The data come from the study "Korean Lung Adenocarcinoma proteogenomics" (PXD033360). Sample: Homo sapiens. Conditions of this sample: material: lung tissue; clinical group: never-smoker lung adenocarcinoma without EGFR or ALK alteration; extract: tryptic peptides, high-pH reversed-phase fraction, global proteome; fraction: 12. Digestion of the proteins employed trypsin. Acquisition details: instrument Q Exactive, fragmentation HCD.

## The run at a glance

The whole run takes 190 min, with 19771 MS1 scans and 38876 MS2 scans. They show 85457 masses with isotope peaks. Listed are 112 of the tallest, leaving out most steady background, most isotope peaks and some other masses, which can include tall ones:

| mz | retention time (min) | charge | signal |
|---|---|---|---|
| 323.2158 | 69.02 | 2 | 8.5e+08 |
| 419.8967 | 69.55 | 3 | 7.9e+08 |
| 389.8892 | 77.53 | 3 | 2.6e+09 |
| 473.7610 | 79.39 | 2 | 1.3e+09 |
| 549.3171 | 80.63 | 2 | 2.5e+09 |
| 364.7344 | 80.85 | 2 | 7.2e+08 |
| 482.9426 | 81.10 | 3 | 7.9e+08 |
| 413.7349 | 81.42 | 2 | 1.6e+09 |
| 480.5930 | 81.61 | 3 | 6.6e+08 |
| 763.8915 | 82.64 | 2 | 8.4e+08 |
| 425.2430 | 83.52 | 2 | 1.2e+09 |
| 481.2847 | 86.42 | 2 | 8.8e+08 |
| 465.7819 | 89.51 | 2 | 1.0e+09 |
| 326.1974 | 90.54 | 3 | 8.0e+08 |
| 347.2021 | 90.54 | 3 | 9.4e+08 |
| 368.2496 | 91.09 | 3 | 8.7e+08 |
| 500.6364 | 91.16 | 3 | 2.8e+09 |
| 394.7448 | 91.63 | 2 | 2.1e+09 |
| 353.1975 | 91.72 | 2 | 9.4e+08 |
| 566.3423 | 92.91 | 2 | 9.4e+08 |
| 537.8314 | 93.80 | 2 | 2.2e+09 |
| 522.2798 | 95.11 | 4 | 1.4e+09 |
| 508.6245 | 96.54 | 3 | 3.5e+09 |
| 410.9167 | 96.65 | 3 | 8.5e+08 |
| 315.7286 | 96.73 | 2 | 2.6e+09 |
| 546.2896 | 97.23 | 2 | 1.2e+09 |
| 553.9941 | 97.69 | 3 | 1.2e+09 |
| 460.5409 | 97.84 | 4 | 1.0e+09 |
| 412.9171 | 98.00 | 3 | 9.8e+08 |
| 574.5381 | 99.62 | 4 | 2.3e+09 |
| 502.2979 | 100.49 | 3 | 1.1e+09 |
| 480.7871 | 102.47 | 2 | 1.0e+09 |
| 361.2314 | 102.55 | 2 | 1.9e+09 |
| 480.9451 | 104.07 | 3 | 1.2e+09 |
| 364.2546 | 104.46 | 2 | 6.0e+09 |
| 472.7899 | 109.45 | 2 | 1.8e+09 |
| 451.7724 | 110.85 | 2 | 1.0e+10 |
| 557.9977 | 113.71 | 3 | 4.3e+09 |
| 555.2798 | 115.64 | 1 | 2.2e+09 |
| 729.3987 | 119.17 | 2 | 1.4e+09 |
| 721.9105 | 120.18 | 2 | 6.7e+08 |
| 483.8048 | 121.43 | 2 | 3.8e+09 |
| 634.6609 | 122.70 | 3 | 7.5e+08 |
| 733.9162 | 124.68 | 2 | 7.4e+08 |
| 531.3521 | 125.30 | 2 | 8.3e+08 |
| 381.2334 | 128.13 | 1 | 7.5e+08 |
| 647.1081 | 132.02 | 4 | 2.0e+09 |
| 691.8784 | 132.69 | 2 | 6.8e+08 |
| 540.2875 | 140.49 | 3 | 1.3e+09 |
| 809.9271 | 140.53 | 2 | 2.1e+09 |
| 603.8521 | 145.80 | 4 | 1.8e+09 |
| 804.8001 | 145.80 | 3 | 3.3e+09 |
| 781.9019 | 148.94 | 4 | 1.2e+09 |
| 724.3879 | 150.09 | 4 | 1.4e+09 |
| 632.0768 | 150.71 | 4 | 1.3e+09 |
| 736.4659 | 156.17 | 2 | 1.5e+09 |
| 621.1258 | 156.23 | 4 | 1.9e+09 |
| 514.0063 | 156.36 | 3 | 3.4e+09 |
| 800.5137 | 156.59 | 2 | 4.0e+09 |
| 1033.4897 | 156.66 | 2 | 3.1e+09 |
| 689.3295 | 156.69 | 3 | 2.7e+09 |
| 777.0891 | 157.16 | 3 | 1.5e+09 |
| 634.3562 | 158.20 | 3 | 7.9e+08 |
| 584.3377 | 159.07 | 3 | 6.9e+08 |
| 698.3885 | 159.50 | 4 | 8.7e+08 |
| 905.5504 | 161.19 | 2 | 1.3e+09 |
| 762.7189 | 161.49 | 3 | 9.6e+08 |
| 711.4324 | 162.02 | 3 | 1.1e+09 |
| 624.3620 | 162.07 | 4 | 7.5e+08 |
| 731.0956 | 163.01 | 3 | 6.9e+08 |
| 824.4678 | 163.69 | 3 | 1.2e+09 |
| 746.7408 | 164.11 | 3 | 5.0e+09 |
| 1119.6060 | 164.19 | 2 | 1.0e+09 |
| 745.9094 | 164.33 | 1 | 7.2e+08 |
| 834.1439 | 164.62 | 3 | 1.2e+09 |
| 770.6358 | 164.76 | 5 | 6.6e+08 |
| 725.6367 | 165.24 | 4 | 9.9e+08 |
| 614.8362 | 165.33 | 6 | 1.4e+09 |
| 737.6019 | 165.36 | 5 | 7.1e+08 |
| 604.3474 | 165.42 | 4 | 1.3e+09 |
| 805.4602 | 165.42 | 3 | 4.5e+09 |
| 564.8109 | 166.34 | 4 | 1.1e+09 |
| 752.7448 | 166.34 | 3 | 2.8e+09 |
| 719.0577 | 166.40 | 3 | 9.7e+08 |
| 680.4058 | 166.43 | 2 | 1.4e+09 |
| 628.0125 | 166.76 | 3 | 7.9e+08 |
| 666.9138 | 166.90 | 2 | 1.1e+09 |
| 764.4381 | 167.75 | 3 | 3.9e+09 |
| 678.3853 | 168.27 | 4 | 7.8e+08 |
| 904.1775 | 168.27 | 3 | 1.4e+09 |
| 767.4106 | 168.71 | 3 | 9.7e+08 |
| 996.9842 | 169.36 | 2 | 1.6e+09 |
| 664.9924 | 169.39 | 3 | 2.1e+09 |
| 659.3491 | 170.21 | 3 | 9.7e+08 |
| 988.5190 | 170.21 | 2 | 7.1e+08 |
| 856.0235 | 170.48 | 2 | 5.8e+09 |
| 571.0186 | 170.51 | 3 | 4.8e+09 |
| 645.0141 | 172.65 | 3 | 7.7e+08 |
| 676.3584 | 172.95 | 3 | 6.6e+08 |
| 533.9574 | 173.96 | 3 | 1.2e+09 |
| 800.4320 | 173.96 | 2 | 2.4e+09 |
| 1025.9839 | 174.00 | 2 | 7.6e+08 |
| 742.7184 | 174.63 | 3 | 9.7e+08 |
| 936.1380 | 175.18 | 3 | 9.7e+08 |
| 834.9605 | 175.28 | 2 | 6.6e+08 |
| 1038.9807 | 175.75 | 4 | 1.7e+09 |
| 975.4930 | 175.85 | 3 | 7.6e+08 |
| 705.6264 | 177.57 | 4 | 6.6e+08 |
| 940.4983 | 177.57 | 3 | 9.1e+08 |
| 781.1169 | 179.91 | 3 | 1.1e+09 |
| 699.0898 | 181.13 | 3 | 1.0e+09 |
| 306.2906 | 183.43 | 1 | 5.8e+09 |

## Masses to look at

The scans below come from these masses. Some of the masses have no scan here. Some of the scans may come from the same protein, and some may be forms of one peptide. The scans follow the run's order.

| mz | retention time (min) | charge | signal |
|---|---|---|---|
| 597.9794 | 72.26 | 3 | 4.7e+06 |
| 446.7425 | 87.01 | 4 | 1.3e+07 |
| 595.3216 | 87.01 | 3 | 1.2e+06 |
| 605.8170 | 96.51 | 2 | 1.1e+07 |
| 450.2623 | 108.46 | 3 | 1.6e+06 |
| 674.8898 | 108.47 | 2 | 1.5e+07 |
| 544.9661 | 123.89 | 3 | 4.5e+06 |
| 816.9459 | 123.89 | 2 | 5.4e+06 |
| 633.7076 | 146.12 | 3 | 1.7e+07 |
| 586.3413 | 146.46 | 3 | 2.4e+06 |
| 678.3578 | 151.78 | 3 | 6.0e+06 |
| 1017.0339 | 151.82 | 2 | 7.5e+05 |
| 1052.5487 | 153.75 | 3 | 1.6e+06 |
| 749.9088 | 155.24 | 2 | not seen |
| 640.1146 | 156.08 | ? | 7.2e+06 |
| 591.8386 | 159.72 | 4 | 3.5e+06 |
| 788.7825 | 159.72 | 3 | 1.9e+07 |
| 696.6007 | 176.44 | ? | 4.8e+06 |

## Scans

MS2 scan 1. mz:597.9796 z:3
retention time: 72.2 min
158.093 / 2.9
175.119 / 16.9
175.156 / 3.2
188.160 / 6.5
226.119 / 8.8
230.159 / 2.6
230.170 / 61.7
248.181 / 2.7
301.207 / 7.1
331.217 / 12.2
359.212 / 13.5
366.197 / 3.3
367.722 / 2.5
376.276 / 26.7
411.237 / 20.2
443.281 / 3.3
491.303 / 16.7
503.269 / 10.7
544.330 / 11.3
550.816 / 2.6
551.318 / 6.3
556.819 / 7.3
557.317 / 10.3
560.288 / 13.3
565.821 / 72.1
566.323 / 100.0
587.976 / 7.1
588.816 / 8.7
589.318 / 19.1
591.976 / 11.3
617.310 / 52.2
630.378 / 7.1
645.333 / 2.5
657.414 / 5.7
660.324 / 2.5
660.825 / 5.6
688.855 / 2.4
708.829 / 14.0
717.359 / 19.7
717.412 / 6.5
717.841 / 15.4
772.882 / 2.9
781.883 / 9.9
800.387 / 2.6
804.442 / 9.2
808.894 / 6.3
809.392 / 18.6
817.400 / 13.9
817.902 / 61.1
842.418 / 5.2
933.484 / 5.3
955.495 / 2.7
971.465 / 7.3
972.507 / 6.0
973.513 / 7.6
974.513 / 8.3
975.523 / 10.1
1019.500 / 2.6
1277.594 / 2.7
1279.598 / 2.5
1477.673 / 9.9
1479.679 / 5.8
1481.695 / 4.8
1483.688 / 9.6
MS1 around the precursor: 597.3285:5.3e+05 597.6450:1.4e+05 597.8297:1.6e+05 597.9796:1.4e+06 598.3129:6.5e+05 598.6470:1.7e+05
Explained peaks: 230.170 = whole tag | 331.217 = a_1 | 359.212 = b_1 | 367.722 = y_4++ | 376.276 = y_1 | 411.237 = y_5++ | 491.303 = y_2 | 503.269 = b_3 | 560.288 = b_4 | 589.318 = a_5 | 591.976 = parent-H2O+++ | 617.310 = b_5 | 630.378 = y_3-NH3 | 645.333 = y_10++ | 688.855 = y_11++ | 708.829 = b_12++ | 717.359 = y_12++ | 717.412 = y_4-NH3 | 804.442 = y_5-NH3 | 842.418 = b_7 | 933.484 = y_6-NH3 | 971.465 = b_8
Sequence: (tmt)-EGSGGPQESSRDK(tmt) (very high, 99%)
From: Serine/threonine-protein kinase PAK 4 (PAK4, O96013)

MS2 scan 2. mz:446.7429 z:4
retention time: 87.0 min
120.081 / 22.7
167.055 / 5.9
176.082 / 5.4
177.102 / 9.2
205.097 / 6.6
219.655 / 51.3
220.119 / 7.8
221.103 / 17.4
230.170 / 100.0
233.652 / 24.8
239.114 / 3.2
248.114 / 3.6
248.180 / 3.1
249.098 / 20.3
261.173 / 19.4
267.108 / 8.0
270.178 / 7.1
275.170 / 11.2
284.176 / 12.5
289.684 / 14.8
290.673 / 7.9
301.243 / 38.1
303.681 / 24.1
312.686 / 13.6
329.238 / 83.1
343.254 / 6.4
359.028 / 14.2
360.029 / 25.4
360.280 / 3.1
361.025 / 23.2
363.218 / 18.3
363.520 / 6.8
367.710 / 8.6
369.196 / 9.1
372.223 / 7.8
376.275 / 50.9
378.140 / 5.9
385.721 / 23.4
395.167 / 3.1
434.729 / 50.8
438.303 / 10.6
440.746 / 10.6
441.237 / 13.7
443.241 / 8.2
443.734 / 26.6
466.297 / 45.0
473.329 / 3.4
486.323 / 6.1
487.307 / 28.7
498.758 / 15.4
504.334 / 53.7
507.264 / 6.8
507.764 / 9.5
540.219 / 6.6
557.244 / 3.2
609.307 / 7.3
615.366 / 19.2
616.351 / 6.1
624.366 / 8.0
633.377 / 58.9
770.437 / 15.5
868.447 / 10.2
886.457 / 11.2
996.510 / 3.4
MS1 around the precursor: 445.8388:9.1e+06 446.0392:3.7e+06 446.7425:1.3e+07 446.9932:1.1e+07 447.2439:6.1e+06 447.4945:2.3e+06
Explained peaks: 120.081 = imm F | 177.102 = GF-CO internal | 205.097 = GF internal | 221.103 = HT-H2O internal | 230.170 = whole tag | 233.652 = b_2++ | 239.114 = HT internal | 249.098 = HE-H2O internal | 267.108 = HE internal | 275.170 = b_3-H2O++ | 284.176 = b_3++ | 301.243 = a_1 | 303.681 = b_4-H2O++ | 312.686 = b_4++ | 329.238 = b_1 | 376.275 = y_1 | 385.721 = y_4++ | 395.167 = QHE internal | 434.729 = b_6-H2O++ | 438.303 = a_2 | 440.746 = y_5-H2O++ | 441.237 = y_5-NH3++ | 443.734 = b_6++ | 466.297 = b_2 | 486.323 = y_2-H2O | 487.307 = y_2-NH3 | 498.758 = b_7-H2O++ | 504.334 = y_2 | 507.264 = y_6++ | 507.764 = b_7++ | 609.307 = y_8++ | 615.366 = y_3-H2O | 616.351 = y_3-NH3 | 624.366 = b_4 | 633.377 = y_3 | 770.437 = y_4 | 868.447 = b_6-H2O | 886.457 = b_6 | 996.510 = b_7-H2O
Sequence: (tmt)-VHTGFDQHEQK(tmt) (very high, 99%)
From: Serine/threonine-protein kinase PAK 4 (PAK4, O96013)

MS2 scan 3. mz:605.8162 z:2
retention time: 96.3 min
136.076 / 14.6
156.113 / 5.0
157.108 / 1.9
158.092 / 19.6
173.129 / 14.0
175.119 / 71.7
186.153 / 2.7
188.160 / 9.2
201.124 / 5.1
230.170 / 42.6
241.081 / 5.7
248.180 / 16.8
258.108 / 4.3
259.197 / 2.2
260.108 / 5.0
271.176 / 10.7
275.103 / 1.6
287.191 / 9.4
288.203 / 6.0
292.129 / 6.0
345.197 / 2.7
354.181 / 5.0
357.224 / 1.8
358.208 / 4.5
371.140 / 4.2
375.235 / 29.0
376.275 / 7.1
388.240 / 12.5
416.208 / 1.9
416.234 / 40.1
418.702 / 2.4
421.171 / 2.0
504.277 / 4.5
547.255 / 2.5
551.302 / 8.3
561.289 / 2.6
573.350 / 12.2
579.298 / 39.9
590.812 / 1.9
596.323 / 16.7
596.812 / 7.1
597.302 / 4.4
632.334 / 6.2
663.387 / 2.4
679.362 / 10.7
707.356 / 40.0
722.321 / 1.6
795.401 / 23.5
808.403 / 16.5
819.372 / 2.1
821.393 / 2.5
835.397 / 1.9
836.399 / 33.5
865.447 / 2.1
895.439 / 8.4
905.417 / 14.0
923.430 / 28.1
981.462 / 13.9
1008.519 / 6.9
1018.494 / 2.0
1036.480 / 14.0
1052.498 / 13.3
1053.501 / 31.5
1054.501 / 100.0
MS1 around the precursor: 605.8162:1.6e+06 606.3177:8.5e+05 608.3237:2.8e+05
Explained peaks: 136.076 = imm Y | 157.108 = y_1-H2O | 158.092 = y_1-NH3 | 173.129 = SL-CO internal | 175.119 = y_1 | 201.124 = SL internal | 230.170 = whole tag | 258.108 = QE internal | 259.197 = a_1 | 271.176 = y_2-NH3 | 287.191 = b_1 | 288.203 = y_2 | 292.129 = YQ internal | 357.224 = y_3-H2O | 358.208 = y_3-NH3 | 375.235 = y_3 | 388.240 = a_2 | 416.234 = b_2 | 421.171 = EYQ internal | 504.277 = y_4 | 551.302 = a_3 | 561.289 = b_3-H2O | 579.298 = b_3 | 596.812 = parent-H2O++ | 597.302 = parent-NH3++ | 632.334 = y_5 | 679.362 = a_4 | 707.356 = b_4 | 795.401 = y_6 | 808.403 = a_5 | 819.372 = b_5-NH3 | 836.399 = b_5 | 895.439 = a_6 | 905.417 = b_6-H2O | 923.430 = b_6
Sequence: (tmt)-GEYQESLR (very high, 99%)
From: Nestin (NES, P48681)

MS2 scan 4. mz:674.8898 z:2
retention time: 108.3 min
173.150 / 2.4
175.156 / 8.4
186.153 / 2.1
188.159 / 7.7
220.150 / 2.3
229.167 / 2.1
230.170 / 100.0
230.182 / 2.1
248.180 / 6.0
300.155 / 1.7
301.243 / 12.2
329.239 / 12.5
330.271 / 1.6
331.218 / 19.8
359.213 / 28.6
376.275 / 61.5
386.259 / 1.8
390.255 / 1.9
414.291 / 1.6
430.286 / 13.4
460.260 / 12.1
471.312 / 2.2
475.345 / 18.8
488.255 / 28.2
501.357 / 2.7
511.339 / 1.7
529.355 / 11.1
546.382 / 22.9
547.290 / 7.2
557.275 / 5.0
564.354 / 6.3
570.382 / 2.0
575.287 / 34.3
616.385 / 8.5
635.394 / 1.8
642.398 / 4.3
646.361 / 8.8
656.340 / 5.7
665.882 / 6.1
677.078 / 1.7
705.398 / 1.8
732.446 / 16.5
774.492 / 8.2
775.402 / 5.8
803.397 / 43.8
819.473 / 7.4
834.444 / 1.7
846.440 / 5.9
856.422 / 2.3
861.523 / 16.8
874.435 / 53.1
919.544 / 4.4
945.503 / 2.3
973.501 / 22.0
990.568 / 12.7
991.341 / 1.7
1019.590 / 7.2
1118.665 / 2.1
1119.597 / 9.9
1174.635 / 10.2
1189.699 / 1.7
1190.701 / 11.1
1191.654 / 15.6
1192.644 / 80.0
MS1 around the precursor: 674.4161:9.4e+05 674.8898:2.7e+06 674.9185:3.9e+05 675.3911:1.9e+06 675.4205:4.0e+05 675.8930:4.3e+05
Explained peaks: 230.170 = whole tag | 300.155 = VEA internal | 331.218 = a_1 | 359.213 = b_1 | 376.275 = y_1 | 460.260 = a_2 | 475.345 = y_2 | 488.255 = b_2 | 529.355 = y_3-NH3 | 546.382 = y_3 | 547.290 = a_3 | 557.275 = b_3-H2O | 575.287 = b_3 | 656.340 = b_4-H2O | 665.882 = parent-H2O++ | 774.492 = y_5 | 775.402 = a_5 | 803.397 = b_5 | 846.440 = a_6 | 856.422 = b_6-H2O | 861.523 = y_6 | 874.435 = b_6 | 945.503 = a_7 | 973.501 = b_7 | 990.568 = y_7
Sequence: (tmt)-EESVEAVK(tmt) (very high, 99%)
From: Nestin (NES, P48681)

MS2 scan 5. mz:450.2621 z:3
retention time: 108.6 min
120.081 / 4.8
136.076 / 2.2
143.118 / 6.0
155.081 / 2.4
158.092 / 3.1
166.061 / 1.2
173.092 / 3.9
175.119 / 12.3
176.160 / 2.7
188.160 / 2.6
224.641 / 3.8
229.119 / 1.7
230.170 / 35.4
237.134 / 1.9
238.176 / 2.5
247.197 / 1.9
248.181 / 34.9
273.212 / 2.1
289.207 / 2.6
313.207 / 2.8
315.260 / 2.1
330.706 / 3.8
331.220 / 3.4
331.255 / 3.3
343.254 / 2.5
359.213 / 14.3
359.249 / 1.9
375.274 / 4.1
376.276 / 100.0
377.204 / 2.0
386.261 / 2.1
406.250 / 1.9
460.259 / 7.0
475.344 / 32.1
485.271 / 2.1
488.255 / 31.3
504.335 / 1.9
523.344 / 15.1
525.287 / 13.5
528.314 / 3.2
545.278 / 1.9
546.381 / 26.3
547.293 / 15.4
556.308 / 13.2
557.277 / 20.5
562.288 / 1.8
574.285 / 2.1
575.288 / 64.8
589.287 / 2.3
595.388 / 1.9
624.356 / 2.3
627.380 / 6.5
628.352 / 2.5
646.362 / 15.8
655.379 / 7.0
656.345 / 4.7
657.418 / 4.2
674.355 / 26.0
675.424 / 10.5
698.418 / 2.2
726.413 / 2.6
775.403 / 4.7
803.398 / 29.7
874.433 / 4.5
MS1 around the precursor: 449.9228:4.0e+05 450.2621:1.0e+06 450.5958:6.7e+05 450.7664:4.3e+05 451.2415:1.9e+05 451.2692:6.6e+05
The same neutral mass as scan 4, at another charge and at about the same time. The peaks in common include scan 4's b_1, b_2, b_3, b_5, b_6, y_1, y_2 and y_3.
Explained peaks: 229.119 = VE internal | 230.170 = whole tag | 238.176 = y_2++ | 331.220 = a_1 | 359.213 = b_1 | 359.249 = y_1-NH3 | 376.276 = y_1 | 460.259 = a_2 | 475.344 = y_2 | 488.255 = b_2 | 546.381 = y_3 | 547.293 = a_3 | 557.277 = b_3-H2O | 575.288 = b_3 | 646.362 = a_4 | 656.345 = b_4-H2O | 657.418 = y_4-H2O | 674.355 = b_4 | 675.424 = y_4 | 775.403 = a_5 | 803.398 = b_5 | 874.433 = b_6
Sequence: (tmt)-EESVEAVK(tmt) (very high, 99%)
From: Nestin (NES, P48681)

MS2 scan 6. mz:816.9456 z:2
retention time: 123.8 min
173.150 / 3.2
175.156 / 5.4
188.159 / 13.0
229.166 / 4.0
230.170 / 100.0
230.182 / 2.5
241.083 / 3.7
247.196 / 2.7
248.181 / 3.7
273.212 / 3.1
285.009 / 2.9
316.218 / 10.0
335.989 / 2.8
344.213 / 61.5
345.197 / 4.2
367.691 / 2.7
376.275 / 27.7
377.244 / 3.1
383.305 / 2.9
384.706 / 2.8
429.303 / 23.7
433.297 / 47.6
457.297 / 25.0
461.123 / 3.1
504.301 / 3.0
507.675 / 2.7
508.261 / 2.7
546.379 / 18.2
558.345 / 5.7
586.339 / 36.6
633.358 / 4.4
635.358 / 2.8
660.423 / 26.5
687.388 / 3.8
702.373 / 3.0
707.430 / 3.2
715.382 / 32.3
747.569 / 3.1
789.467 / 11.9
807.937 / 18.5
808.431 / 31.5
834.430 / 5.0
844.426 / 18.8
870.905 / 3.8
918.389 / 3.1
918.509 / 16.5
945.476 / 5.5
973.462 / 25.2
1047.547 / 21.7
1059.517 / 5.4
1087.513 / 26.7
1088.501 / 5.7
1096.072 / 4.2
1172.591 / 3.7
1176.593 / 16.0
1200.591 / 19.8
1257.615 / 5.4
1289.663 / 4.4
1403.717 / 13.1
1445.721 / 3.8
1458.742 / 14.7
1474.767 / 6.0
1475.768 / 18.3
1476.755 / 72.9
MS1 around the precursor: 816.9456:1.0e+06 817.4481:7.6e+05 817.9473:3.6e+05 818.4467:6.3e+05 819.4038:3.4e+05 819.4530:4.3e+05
Explained peaks: 230.170 = whole tag | 316.218 = a_1 | 344.213 = b_1 | 376.275 = y_1 | 429.303 = a_2 | 433.297 = y_2 | 457.297 = b_2 | 546.379 = y_3 | 558.345 = a_3 | 586.339 = b_3 | 660.423 = y_4 | 687.388 = a_4 | 715.382 = b_4 | 789.467 = y_5 | 807.937 = parent-H2O++ | 808.431 = parent-NH3++ | 844.426 = b_5 | 918.509 = y_6 | 945.476 = a_6 | 973.462 = b_6 | 1047.547 = y_7 | 1059.517 = a_7 | 1087.513 = b_7 | 1176.593 = y_8 | 1200.591 = b_8 | 1257.615 = b_9
Sequence: (tmt)-NLEEEENLGK(tmt) (very high, 99%)
From: Nestin (NES, P48681)

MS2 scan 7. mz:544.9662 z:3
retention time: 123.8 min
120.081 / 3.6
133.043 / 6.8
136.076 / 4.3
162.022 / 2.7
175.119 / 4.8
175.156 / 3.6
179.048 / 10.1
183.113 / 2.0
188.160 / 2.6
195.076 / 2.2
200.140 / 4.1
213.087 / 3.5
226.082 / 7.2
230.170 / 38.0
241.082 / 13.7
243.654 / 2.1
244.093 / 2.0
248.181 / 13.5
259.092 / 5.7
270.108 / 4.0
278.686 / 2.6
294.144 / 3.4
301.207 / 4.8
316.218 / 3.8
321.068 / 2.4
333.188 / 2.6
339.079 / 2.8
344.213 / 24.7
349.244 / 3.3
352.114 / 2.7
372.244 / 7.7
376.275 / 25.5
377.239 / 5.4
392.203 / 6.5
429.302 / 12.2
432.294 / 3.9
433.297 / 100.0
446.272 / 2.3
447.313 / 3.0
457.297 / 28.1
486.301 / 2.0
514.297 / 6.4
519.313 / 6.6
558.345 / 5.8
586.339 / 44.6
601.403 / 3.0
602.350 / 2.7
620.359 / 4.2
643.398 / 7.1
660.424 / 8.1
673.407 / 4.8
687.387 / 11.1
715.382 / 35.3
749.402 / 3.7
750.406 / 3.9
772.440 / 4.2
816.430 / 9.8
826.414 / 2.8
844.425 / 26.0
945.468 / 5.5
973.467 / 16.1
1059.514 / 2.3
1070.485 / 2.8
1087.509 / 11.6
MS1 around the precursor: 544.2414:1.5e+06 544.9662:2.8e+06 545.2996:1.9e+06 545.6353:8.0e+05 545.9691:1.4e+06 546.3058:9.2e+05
The same neutral mass as scan 6, in a different charge state and at about the same time. Recurring here: that scan's b_3, b_4, b_5, b_6, b_7, y_1, y_2 and y_4.
Explained peaks: 226.082 = EN-H2O internal | 230.170 = whole tag | 241.082 = EE-H2O internal | 244.093 = EN internal | 259.092 = EE internal | 316.218 = a_1 | 344.213 = b_1 | 376.275 = y_1 | 429.302 = a_2 | 433.297 = y_2 | 457.297 = b_2 | 558.345 = a_3 | 586.339 = b_3 | 643.398 = y_4-NH3 | 660.424 = y_4 | 687.387 = a_4 | 715.382 = b_4 | 772.440 = y_5-NH3 | 816.430 = a_5 | 826.414 = b_5-H2O | 844.425 = b_5 | 945.468 = a_6 | 973.467 = b_6 | 1059.514 = a_7 | 1070.485 = b_7-NH3 | 1087.509 = b_7
Sequence: (tmt)-NLEEEENLGK(tmt) (very high, 99%)
From: Nestin (NES, P48681)

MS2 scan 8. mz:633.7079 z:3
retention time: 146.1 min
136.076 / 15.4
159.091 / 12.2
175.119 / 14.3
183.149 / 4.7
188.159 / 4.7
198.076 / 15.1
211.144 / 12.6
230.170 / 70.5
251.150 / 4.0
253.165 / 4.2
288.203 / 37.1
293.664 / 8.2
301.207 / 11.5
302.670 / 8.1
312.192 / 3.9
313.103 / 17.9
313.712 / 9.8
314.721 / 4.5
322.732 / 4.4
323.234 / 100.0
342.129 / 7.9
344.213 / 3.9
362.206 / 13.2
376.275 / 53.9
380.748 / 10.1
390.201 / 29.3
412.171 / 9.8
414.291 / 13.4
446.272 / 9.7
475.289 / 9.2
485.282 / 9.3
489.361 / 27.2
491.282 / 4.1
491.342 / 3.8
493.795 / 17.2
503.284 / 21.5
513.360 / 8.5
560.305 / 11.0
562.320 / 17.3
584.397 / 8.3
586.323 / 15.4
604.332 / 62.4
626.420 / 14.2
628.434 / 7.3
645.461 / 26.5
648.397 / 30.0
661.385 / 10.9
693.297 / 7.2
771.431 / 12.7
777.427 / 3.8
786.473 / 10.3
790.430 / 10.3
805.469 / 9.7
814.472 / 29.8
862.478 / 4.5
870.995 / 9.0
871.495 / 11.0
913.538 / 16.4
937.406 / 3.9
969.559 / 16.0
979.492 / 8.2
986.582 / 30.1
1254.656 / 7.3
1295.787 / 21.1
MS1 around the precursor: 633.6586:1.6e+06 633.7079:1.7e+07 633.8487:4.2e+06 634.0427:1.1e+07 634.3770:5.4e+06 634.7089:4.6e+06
Explained peaks: 183.149 = PL-CO internal | 211.144 = PL internal | 230.170 = whole tag | 312.192 = LTP internal | 314.721 = y_3-NH3++ | 323.234 = y_3++ | 342.129 = PED internal | 362.206 = a_1 | 376.275 = y_1 | 380.748 = y_4++ | 390.201 = b_1 | 475.289 = a_2 | 493.795 = y_6++ | 503.284 = b_2 | 586.323 = b_3-H2O | 604.332 = b_3 | 628.434 = y_3-NH3 | 645.461 = y_3 | 648.397 = y_9++ | 786.473 = a_5 | 814.472 = b_5 | 913.538 = b_6 | 969.559 = y_6-NH3 | 986.582 = y_6 | 1254.656 = b_9 | 1295.787 = y_9
Sequence: (tmt)-C(cam)LTPLVPEDLRK(tmt) (very high, 99%)
From: Double-strand-break repair protein rad21 homolog (RAD21, O60216)

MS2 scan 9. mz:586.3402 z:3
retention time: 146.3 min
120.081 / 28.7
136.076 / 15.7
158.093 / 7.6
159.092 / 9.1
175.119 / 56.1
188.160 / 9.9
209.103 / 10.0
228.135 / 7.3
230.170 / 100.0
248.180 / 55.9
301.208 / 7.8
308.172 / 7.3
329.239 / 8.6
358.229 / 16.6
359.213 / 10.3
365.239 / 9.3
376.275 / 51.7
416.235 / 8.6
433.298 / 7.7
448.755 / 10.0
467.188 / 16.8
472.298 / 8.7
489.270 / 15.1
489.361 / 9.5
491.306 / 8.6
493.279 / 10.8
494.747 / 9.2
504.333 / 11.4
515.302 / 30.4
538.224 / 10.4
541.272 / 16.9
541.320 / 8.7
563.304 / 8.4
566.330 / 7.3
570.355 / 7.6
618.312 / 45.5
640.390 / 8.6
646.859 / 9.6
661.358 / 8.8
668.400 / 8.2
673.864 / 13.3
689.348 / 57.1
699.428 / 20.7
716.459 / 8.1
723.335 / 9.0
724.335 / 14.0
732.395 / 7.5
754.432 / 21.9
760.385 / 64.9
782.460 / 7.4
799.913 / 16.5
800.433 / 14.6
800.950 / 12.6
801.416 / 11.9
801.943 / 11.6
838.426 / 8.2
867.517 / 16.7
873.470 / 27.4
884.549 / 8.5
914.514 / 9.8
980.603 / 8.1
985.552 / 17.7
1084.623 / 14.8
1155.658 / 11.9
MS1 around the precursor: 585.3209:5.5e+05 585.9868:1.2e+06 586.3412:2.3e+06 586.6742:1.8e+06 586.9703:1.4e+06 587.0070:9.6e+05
Explained peaks: 158.093 = y_1-NH3 | 175.119 = y_1 | 230.170 = whole tag | 301.208 = b_1 | 358.229 = b_2 | 489.270 = b_3 | 541.320 = y_4-NH3 | 570.355 = y_10++ | 618.312 = b_4 | 640.390 = y_5-NH3 | 661.358 = a_5 | 689.348 = b_5 | 732.395 = a_6 | 754.432 = y_6-NH3 | 760.385 = b_6 | 867.517 = y_7-NH3 | 873.470 = b_7 | 884.549 = y_7 | 980.603 = y_8-NH3
Sequence: (tmt)-AGMEAALLNVNLRR (very high, 99%)
From: Long-chain fatty acid transport protein 1 (SLC27A1, Q6PCB7)

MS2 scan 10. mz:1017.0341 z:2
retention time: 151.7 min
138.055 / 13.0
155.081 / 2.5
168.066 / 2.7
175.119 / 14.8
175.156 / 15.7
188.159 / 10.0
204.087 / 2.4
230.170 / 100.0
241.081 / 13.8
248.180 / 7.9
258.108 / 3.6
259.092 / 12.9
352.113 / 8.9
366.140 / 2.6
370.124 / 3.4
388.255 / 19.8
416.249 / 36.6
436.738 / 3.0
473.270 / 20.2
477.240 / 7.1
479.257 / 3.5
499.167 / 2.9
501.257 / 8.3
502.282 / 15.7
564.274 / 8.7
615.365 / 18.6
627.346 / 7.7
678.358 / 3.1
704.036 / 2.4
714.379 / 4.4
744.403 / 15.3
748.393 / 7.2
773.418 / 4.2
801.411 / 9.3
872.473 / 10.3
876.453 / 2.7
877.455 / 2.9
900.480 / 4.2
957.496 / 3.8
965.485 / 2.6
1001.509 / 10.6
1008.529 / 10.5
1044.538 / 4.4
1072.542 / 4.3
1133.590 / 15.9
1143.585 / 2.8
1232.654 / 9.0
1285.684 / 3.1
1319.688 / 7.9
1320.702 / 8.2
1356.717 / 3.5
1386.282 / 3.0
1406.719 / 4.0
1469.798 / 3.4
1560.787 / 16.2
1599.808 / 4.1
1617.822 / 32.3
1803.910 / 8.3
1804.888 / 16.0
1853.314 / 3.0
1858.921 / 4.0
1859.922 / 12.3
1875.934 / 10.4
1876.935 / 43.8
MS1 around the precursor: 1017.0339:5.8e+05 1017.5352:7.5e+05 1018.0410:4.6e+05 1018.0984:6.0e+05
Explained peaks: 175.119 = y_1 | 230.170 = whole tag | 388.255 = a_1 | 416.249 = b_1 | 473.270 = b_2 | 477.240 = y_4 | 564.274 = y_5 | 627.346 = b_4 | 714.379 = b_5 | 748.393 = y_7 | 773.418 = a_6 | 801.411 = b_6 | 876.453 = y_8 | 877.455 = y_8 isotope | 900.480 = b_7 | 957.496 = b_8 | 1008.529 = parent-NH3++ | 1044.538 = b_9 | 1133.590 = y_11 | 1232.654 = y_12 | 1285.684 = b_11 | 1319.688 = y_13 | 1320.702 = y_13 isotope | 1356.717 = b_12 | 1406.719 = y_14 | 1469.798 = b_13 | 1560.787 = y_16 | 1599.808 = y_17-H2O | 1617.822 = y_17
Sequence: (tmt)-WGPGSSVGSLQALSSSQR (very high, 99%)
From: Nestin (NES, P48681)

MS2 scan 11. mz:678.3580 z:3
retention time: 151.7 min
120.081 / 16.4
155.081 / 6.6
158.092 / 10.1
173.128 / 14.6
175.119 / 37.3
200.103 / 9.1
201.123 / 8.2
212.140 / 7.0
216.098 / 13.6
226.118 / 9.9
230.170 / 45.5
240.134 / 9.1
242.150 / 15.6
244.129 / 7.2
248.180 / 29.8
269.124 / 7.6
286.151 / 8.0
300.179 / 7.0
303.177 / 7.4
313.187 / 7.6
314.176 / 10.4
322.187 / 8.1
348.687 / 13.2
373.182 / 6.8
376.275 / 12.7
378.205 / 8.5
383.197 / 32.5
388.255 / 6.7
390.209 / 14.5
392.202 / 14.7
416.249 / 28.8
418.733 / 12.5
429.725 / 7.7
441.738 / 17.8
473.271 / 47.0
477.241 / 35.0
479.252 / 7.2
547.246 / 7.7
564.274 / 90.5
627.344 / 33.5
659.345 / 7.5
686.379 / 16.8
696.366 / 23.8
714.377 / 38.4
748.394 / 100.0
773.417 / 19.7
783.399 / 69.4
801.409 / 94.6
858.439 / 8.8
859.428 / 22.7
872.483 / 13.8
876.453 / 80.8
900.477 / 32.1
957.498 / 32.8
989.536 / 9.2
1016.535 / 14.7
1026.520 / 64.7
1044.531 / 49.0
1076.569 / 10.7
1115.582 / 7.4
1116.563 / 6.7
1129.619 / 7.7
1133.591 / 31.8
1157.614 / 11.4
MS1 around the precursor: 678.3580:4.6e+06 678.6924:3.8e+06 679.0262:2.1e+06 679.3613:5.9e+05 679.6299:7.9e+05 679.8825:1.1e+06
Same neutral mass as scan 10, in a different charge state and at about the same time. Recurring here: that scan's b_8, b_9, y_1, y_4, y_5, y_7, y_8 and y_11.
Explained peaks: 155.081 = GP internal | 158.092 = y_1-NH3 | 173.128 = SL-CO internal | 175.119 = y_1 | 200.103 = QA internal | 201.123 = SL internal | 216.098 = SQ internal | 226.118 = SVG-H2O internal | 230.170 = whole tag | 242.150 = LQ internal | 244.129 = SVG internal | 286.151 = y_2-NH3 | 303.177 = y_2 | 313.187 = LQA internal | 373.182 = y_3-NH3 | 388.255 = a_1 | 390.209 = y_3 | 416.249 = b_1 | 429.725 = y_8-H2O++ | 473.271 = b_2 | 477.241 = y_4 | 547.246 = y_5-NH3 | 564.274 = y_5 | 627.344 = b_4 | 659.345 = y_6-H2O | 686.379 = a_5 | 696.366 = b_5-H2O | 714.377 = b_5 | 748.394 = y_7 | 773.417 = a_6 | 783.399 = b_6-H2O | 801.409 = b_6 | 858.439 = y_8-H2O | 859.428 = y_8-NH3 | 872.483 = a_7 | 876.453 = y_8 | 900.477 = b_7 | 957.498 = b_8 | 989.536 = y_9 | 1016.535 = a_9 | 1026.520 = b_9-H2O | 1044.531 = b_9 | 1076.569 = y_10 | 1115.582 = y_11-H2O | 1116.563 = y_11-NH3 | 1129.619 = a_10 | 1133.591 = y_11 | 1157.614 = b_10
Sequence: (tmt)-WGPGSSVGSLQALSSSQR (very high, 99%)
From: Nestin (NES, P48681)

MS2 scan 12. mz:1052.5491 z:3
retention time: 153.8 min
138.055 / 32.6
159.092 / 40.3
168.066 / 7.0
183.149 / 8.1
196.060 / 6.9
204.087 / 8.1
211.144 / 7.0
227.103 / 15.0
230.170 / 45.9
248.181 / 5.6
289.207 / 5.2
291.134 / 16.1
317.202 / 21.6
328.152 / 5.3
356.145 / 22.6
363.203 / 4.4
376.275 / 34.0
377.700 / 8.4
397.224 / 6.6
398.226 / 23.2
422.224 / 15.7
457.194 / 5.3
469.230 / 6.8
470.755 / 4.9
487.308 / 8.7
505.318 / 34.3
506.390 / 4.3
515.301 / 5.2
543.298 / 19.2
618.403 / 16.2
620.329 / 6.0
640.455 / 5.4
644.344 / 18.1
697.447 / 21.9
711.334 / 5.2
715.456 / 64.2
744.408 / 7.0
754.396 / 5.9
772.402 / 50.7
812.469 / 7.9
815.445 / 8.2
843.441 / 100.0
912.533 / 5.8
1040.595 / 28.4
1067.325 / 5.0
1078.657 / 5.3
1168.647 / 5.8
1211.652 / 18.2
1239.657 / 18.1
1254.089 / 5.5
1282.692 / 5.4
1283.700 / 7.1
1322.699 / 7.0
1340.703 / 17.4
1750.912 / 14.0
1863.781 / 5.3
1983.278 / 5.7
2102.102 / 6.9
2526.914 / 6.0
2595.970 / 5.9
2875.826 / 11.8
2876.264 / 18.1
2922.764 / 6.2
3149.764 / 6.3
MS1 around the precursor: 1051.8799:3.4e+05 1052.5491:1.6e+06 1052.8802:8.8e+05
Explained peaks: 159.092 = imm W | 183.149 = PL-CO internal | 211.144 = PL internal | 227.103 = PE internal | 230.170 = whole tag | 289.207 = a_1 | 317.202 = b_1 | 328.152 = PET internal | 356.145 = PEE internal | 376.275 = y_1 | 397.224 = PLW internal | 457.194 = TPEE internal | 469.230 = PEEI internal | 487.308 = y_2-H2O | 505.318 = y_2 | 515.301 = a_3 | 543.298 = b_3 | 618.403 = y_3 | 644.344 = b_4 | 697.447 = y_4-H2O | 711.334 = PEEINQ internal | 715.456 = y_4 | 744.408 = a_5 | 754.396 = b_5-H2O | 772.402 = b_5 | 812.469 = y_5-NH3 | 815.445 = a_6 | 843.441 = b_6 | 912.533 = y_6-CH4SO | 1040.595 = y_8-CH4SO | 1168.647 = y_9-CH4SO | 1239.657 = b_9 | 1282.692 = y_10-CH4SO | 1283.700 = y_10-CH4SO isotope | 1322.699 = b_10-H2O | 1340.703 = b_10 | 1750.912 = y_14-CH4SO
Sequence: (tmt)-SPETQAPLWTPEEINQGAM(ox)NPLEK(tmt) isolated at M+1 (moderate, 75%); or (tmt)-SPETQAPLWTP(ox)EEINQGAMNPLEK(tmt) isolated at M+1 (very low, 10%); or none of these (very low, 15%)
Positional isomers that this scan does not fully resolve.
From: Nestin (NES, P48681)

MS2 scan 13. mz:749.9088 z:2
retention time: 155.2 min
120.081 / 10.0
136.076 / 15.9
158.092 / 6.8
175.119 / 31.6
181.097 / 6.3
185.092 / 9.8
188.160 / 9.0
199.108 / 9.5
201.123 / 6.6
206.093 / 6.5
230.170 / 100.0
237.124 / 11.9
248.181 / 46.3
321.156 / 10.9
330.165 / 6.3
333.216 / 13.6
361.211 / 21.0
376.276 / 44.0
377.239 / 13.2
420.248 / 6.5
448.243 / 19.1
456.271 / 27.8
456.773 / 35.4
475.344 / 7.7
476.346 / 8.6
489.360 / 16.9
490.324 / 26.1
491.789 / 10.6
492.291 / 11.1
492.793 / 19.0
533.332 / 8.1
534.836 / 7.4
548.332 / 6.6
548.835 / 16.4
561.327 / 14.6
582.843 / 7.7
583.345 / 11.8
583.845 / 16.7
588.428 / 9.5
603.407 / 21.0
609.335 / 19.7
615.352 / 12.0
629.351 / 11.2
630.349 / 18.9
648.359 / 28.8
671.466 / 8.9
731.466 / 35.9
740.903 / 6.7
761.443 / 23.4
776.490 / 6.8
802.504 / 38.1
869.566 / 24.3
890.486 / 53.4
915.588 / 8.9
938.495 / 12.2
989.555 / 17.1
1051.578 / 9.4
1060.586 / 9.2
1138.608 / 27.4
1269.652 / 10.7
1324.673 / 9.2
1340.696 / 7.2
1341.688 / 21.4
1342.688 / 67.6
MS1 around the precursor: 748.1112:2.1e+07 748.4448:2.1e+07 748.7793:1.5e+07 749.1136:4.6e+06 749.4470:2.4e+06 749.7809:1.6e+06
Explained peaks: 136.076 = imm Y | 158.092 = y_1-NH3 | 175.119 = y_1 | 230.170 = whole tag | 321.156 = y_2-NH3 | 330.165 = SLE internal | 333.216 = a_1 | 361.211 = b_1 | 420.248 = a_2 | 448.243 = b_2 | 533.332 = a_3 | 561.327 = b_3 | 609.335 = y_5 | 630.349 = b_4-H2O | 648.359 = b_4 | 740.903 = parent-H2O++ | 761.443 = b_5 | 890.486 = b_6 | 938.495 = y_8 | 989.555 = b_7 | 1051.578 = y_9 | 1060.586 = b_8 | 1138.608 = y_10
Sequence: (tmt)-MSLSLEVATYR (very high, 99%)
From: Nestin (NES, P48681)

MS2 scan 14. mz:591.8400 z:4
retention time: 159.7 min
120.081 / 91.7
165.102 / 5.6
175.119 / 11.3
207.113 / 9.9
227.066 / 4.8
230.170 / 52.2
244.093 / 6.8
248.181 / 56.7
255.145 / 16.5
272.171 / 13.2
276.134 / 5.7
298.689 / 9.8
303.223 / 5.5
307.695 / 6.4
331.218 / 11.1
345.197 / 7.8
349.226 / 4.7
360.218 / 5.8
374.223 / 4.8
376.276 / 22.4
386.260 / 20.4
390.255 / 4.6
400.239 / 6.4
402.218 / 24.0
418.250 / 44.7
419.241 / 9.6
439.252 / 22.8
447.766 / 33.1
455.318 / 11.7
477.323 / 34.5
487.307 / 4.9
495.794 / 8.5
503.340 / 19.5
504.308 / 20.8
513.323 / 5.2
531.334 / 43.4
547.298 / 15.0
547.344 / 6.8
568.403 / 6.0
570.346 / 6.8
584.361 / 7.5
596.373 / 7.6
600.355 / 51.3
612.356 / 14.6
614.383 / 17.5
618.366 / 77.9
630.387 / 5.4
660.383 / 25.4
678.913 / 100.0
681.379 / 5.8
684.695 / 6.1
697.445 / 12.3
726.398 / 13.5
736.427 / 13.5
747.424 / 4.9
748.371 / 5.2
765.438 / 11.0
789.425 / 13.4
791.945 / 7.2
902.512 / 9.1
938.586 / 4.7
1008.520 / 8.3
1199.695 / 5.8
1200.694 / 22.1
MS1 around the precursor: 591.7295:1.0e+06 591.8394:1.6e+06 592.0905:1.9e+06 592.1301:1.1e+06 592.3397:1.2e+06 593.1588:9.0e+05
Explained peaks: 120.081 = imm F | 175.119 = y_1 | 230.170 = whole tag | 244.093 = QD internal | 255.145 = y_2-NH3 | 272.171 = y_2 | 276.134 = FQ internal | 303.223 = a_1 | 331.218 = b_1 | 390.255 = a_2 | 400.239 = b_2-H2O | 402.218 = y_3-NH3 | 418.250 = b_2 | 419.241 = y_3 | 455.318 = PK(tmt) internal | 503.340 = a_3 | 513.323 = b_3-H2O | 531.334 = b_3 | 547.298 = y_4 | 568.403 = PK(tmt)L internal | 570.346 = DPK(tmt) internal | 600.355 = b_4-H2O | 618.366 = b_4 | 630.387 = y_8++ | 660.383 = y_5 | 678.913 = y_9++ | 697.445 = PK(tmt)LE internal | 736.427 = y_10++ | 747.424 = b_5-H2O | 765.438 = b_5 | 789.425 = y_6 | 791.945 = y_11-NH3++ | 902.512 = y_7 | 938.586 = PK(tmt)LELQ internal | 1008.520 = b_7
Sequence: (tmt)-TSLSFQDPK(tmt)LELQFPR (very high, 99%)
From: Nestin (NES, P48681)

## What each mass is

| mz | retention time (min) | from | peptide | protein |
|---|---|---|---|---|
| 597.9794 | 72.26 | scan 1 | (tmt)-EGSGGPQESSRDK(tmt) | PAK4 |
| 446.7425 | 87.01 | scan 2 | (tmt)-VHTGFDQHEQK(tmt) | PAK4 |
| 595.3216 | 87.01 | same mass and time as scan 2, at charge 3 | (tmt)-VHTGFDQHEQK(tmt) | PAK4 |
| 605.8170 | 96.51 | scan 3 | (tmt)-GEYQESLR | NES |
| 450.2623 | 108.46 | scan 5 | (tmt)-EESVEAVK(tmt) | NES |
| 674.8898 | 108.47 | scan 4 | (tmt)-EESVEAVK(tmt) | NES |
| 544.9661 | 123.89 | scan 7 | (tmt)-NLEEEENLGK(tmt) | NES |
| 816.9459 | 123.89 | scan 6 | (tmt)-NLEEEENLGK(tmt) | NES |
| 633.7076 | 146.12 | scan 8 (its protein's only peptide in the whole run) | (tmt)-C(cam)LTPLVPEDLRK(tmt) | RAD21 (rests on one peptide) |
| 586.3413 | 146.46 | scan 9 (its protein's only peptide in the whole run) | (tmt)-AGMEAALLNVNLRR | SLC27A1 (rests on one peptide) |
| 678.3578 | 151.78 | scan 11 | (tmt)-WGPGSSVGSLQALSSSQR | NES |
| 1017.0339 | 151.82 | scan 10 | (tmt)-WGPGSSVGSLQALSSSQR | NES |
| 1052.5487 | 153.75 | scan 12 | (tmt)-SPETQAPLWTPEEINQGAM(ox)NPLEK(tmt) isolated at M+1 (site uncertain) | NES |
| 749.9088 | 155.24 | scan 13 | (tmt)-MSLSLEVATYR | NES |
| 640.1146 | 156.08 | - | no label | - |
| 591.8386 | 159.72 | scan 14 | (tmt)-TSLSFQDPK(tmt)LELQFPR | NES |
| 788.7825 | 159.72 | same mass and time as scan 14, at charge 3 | (tmt)-TSLSFQDPK(tmt)LELQFPR | NES |
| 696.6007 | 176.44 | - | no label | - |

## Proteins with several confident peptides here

- Scans 1 and 2: 2 peptides of Serine/threonine-protein kinase PAK 4 (PAK4, O96013). These scans cover residues 21-31 and 165-177 of its 591 residues.
- Scans 3, 4, 5, 6, 7, 10, 11, 12, 13 and 14: 7 peptides of Nestin (NES, P48681). These scans cover residues 293-303, 322-337, 812-819, 842-865, 916-933 and 1437-1454 of its 1621 residues.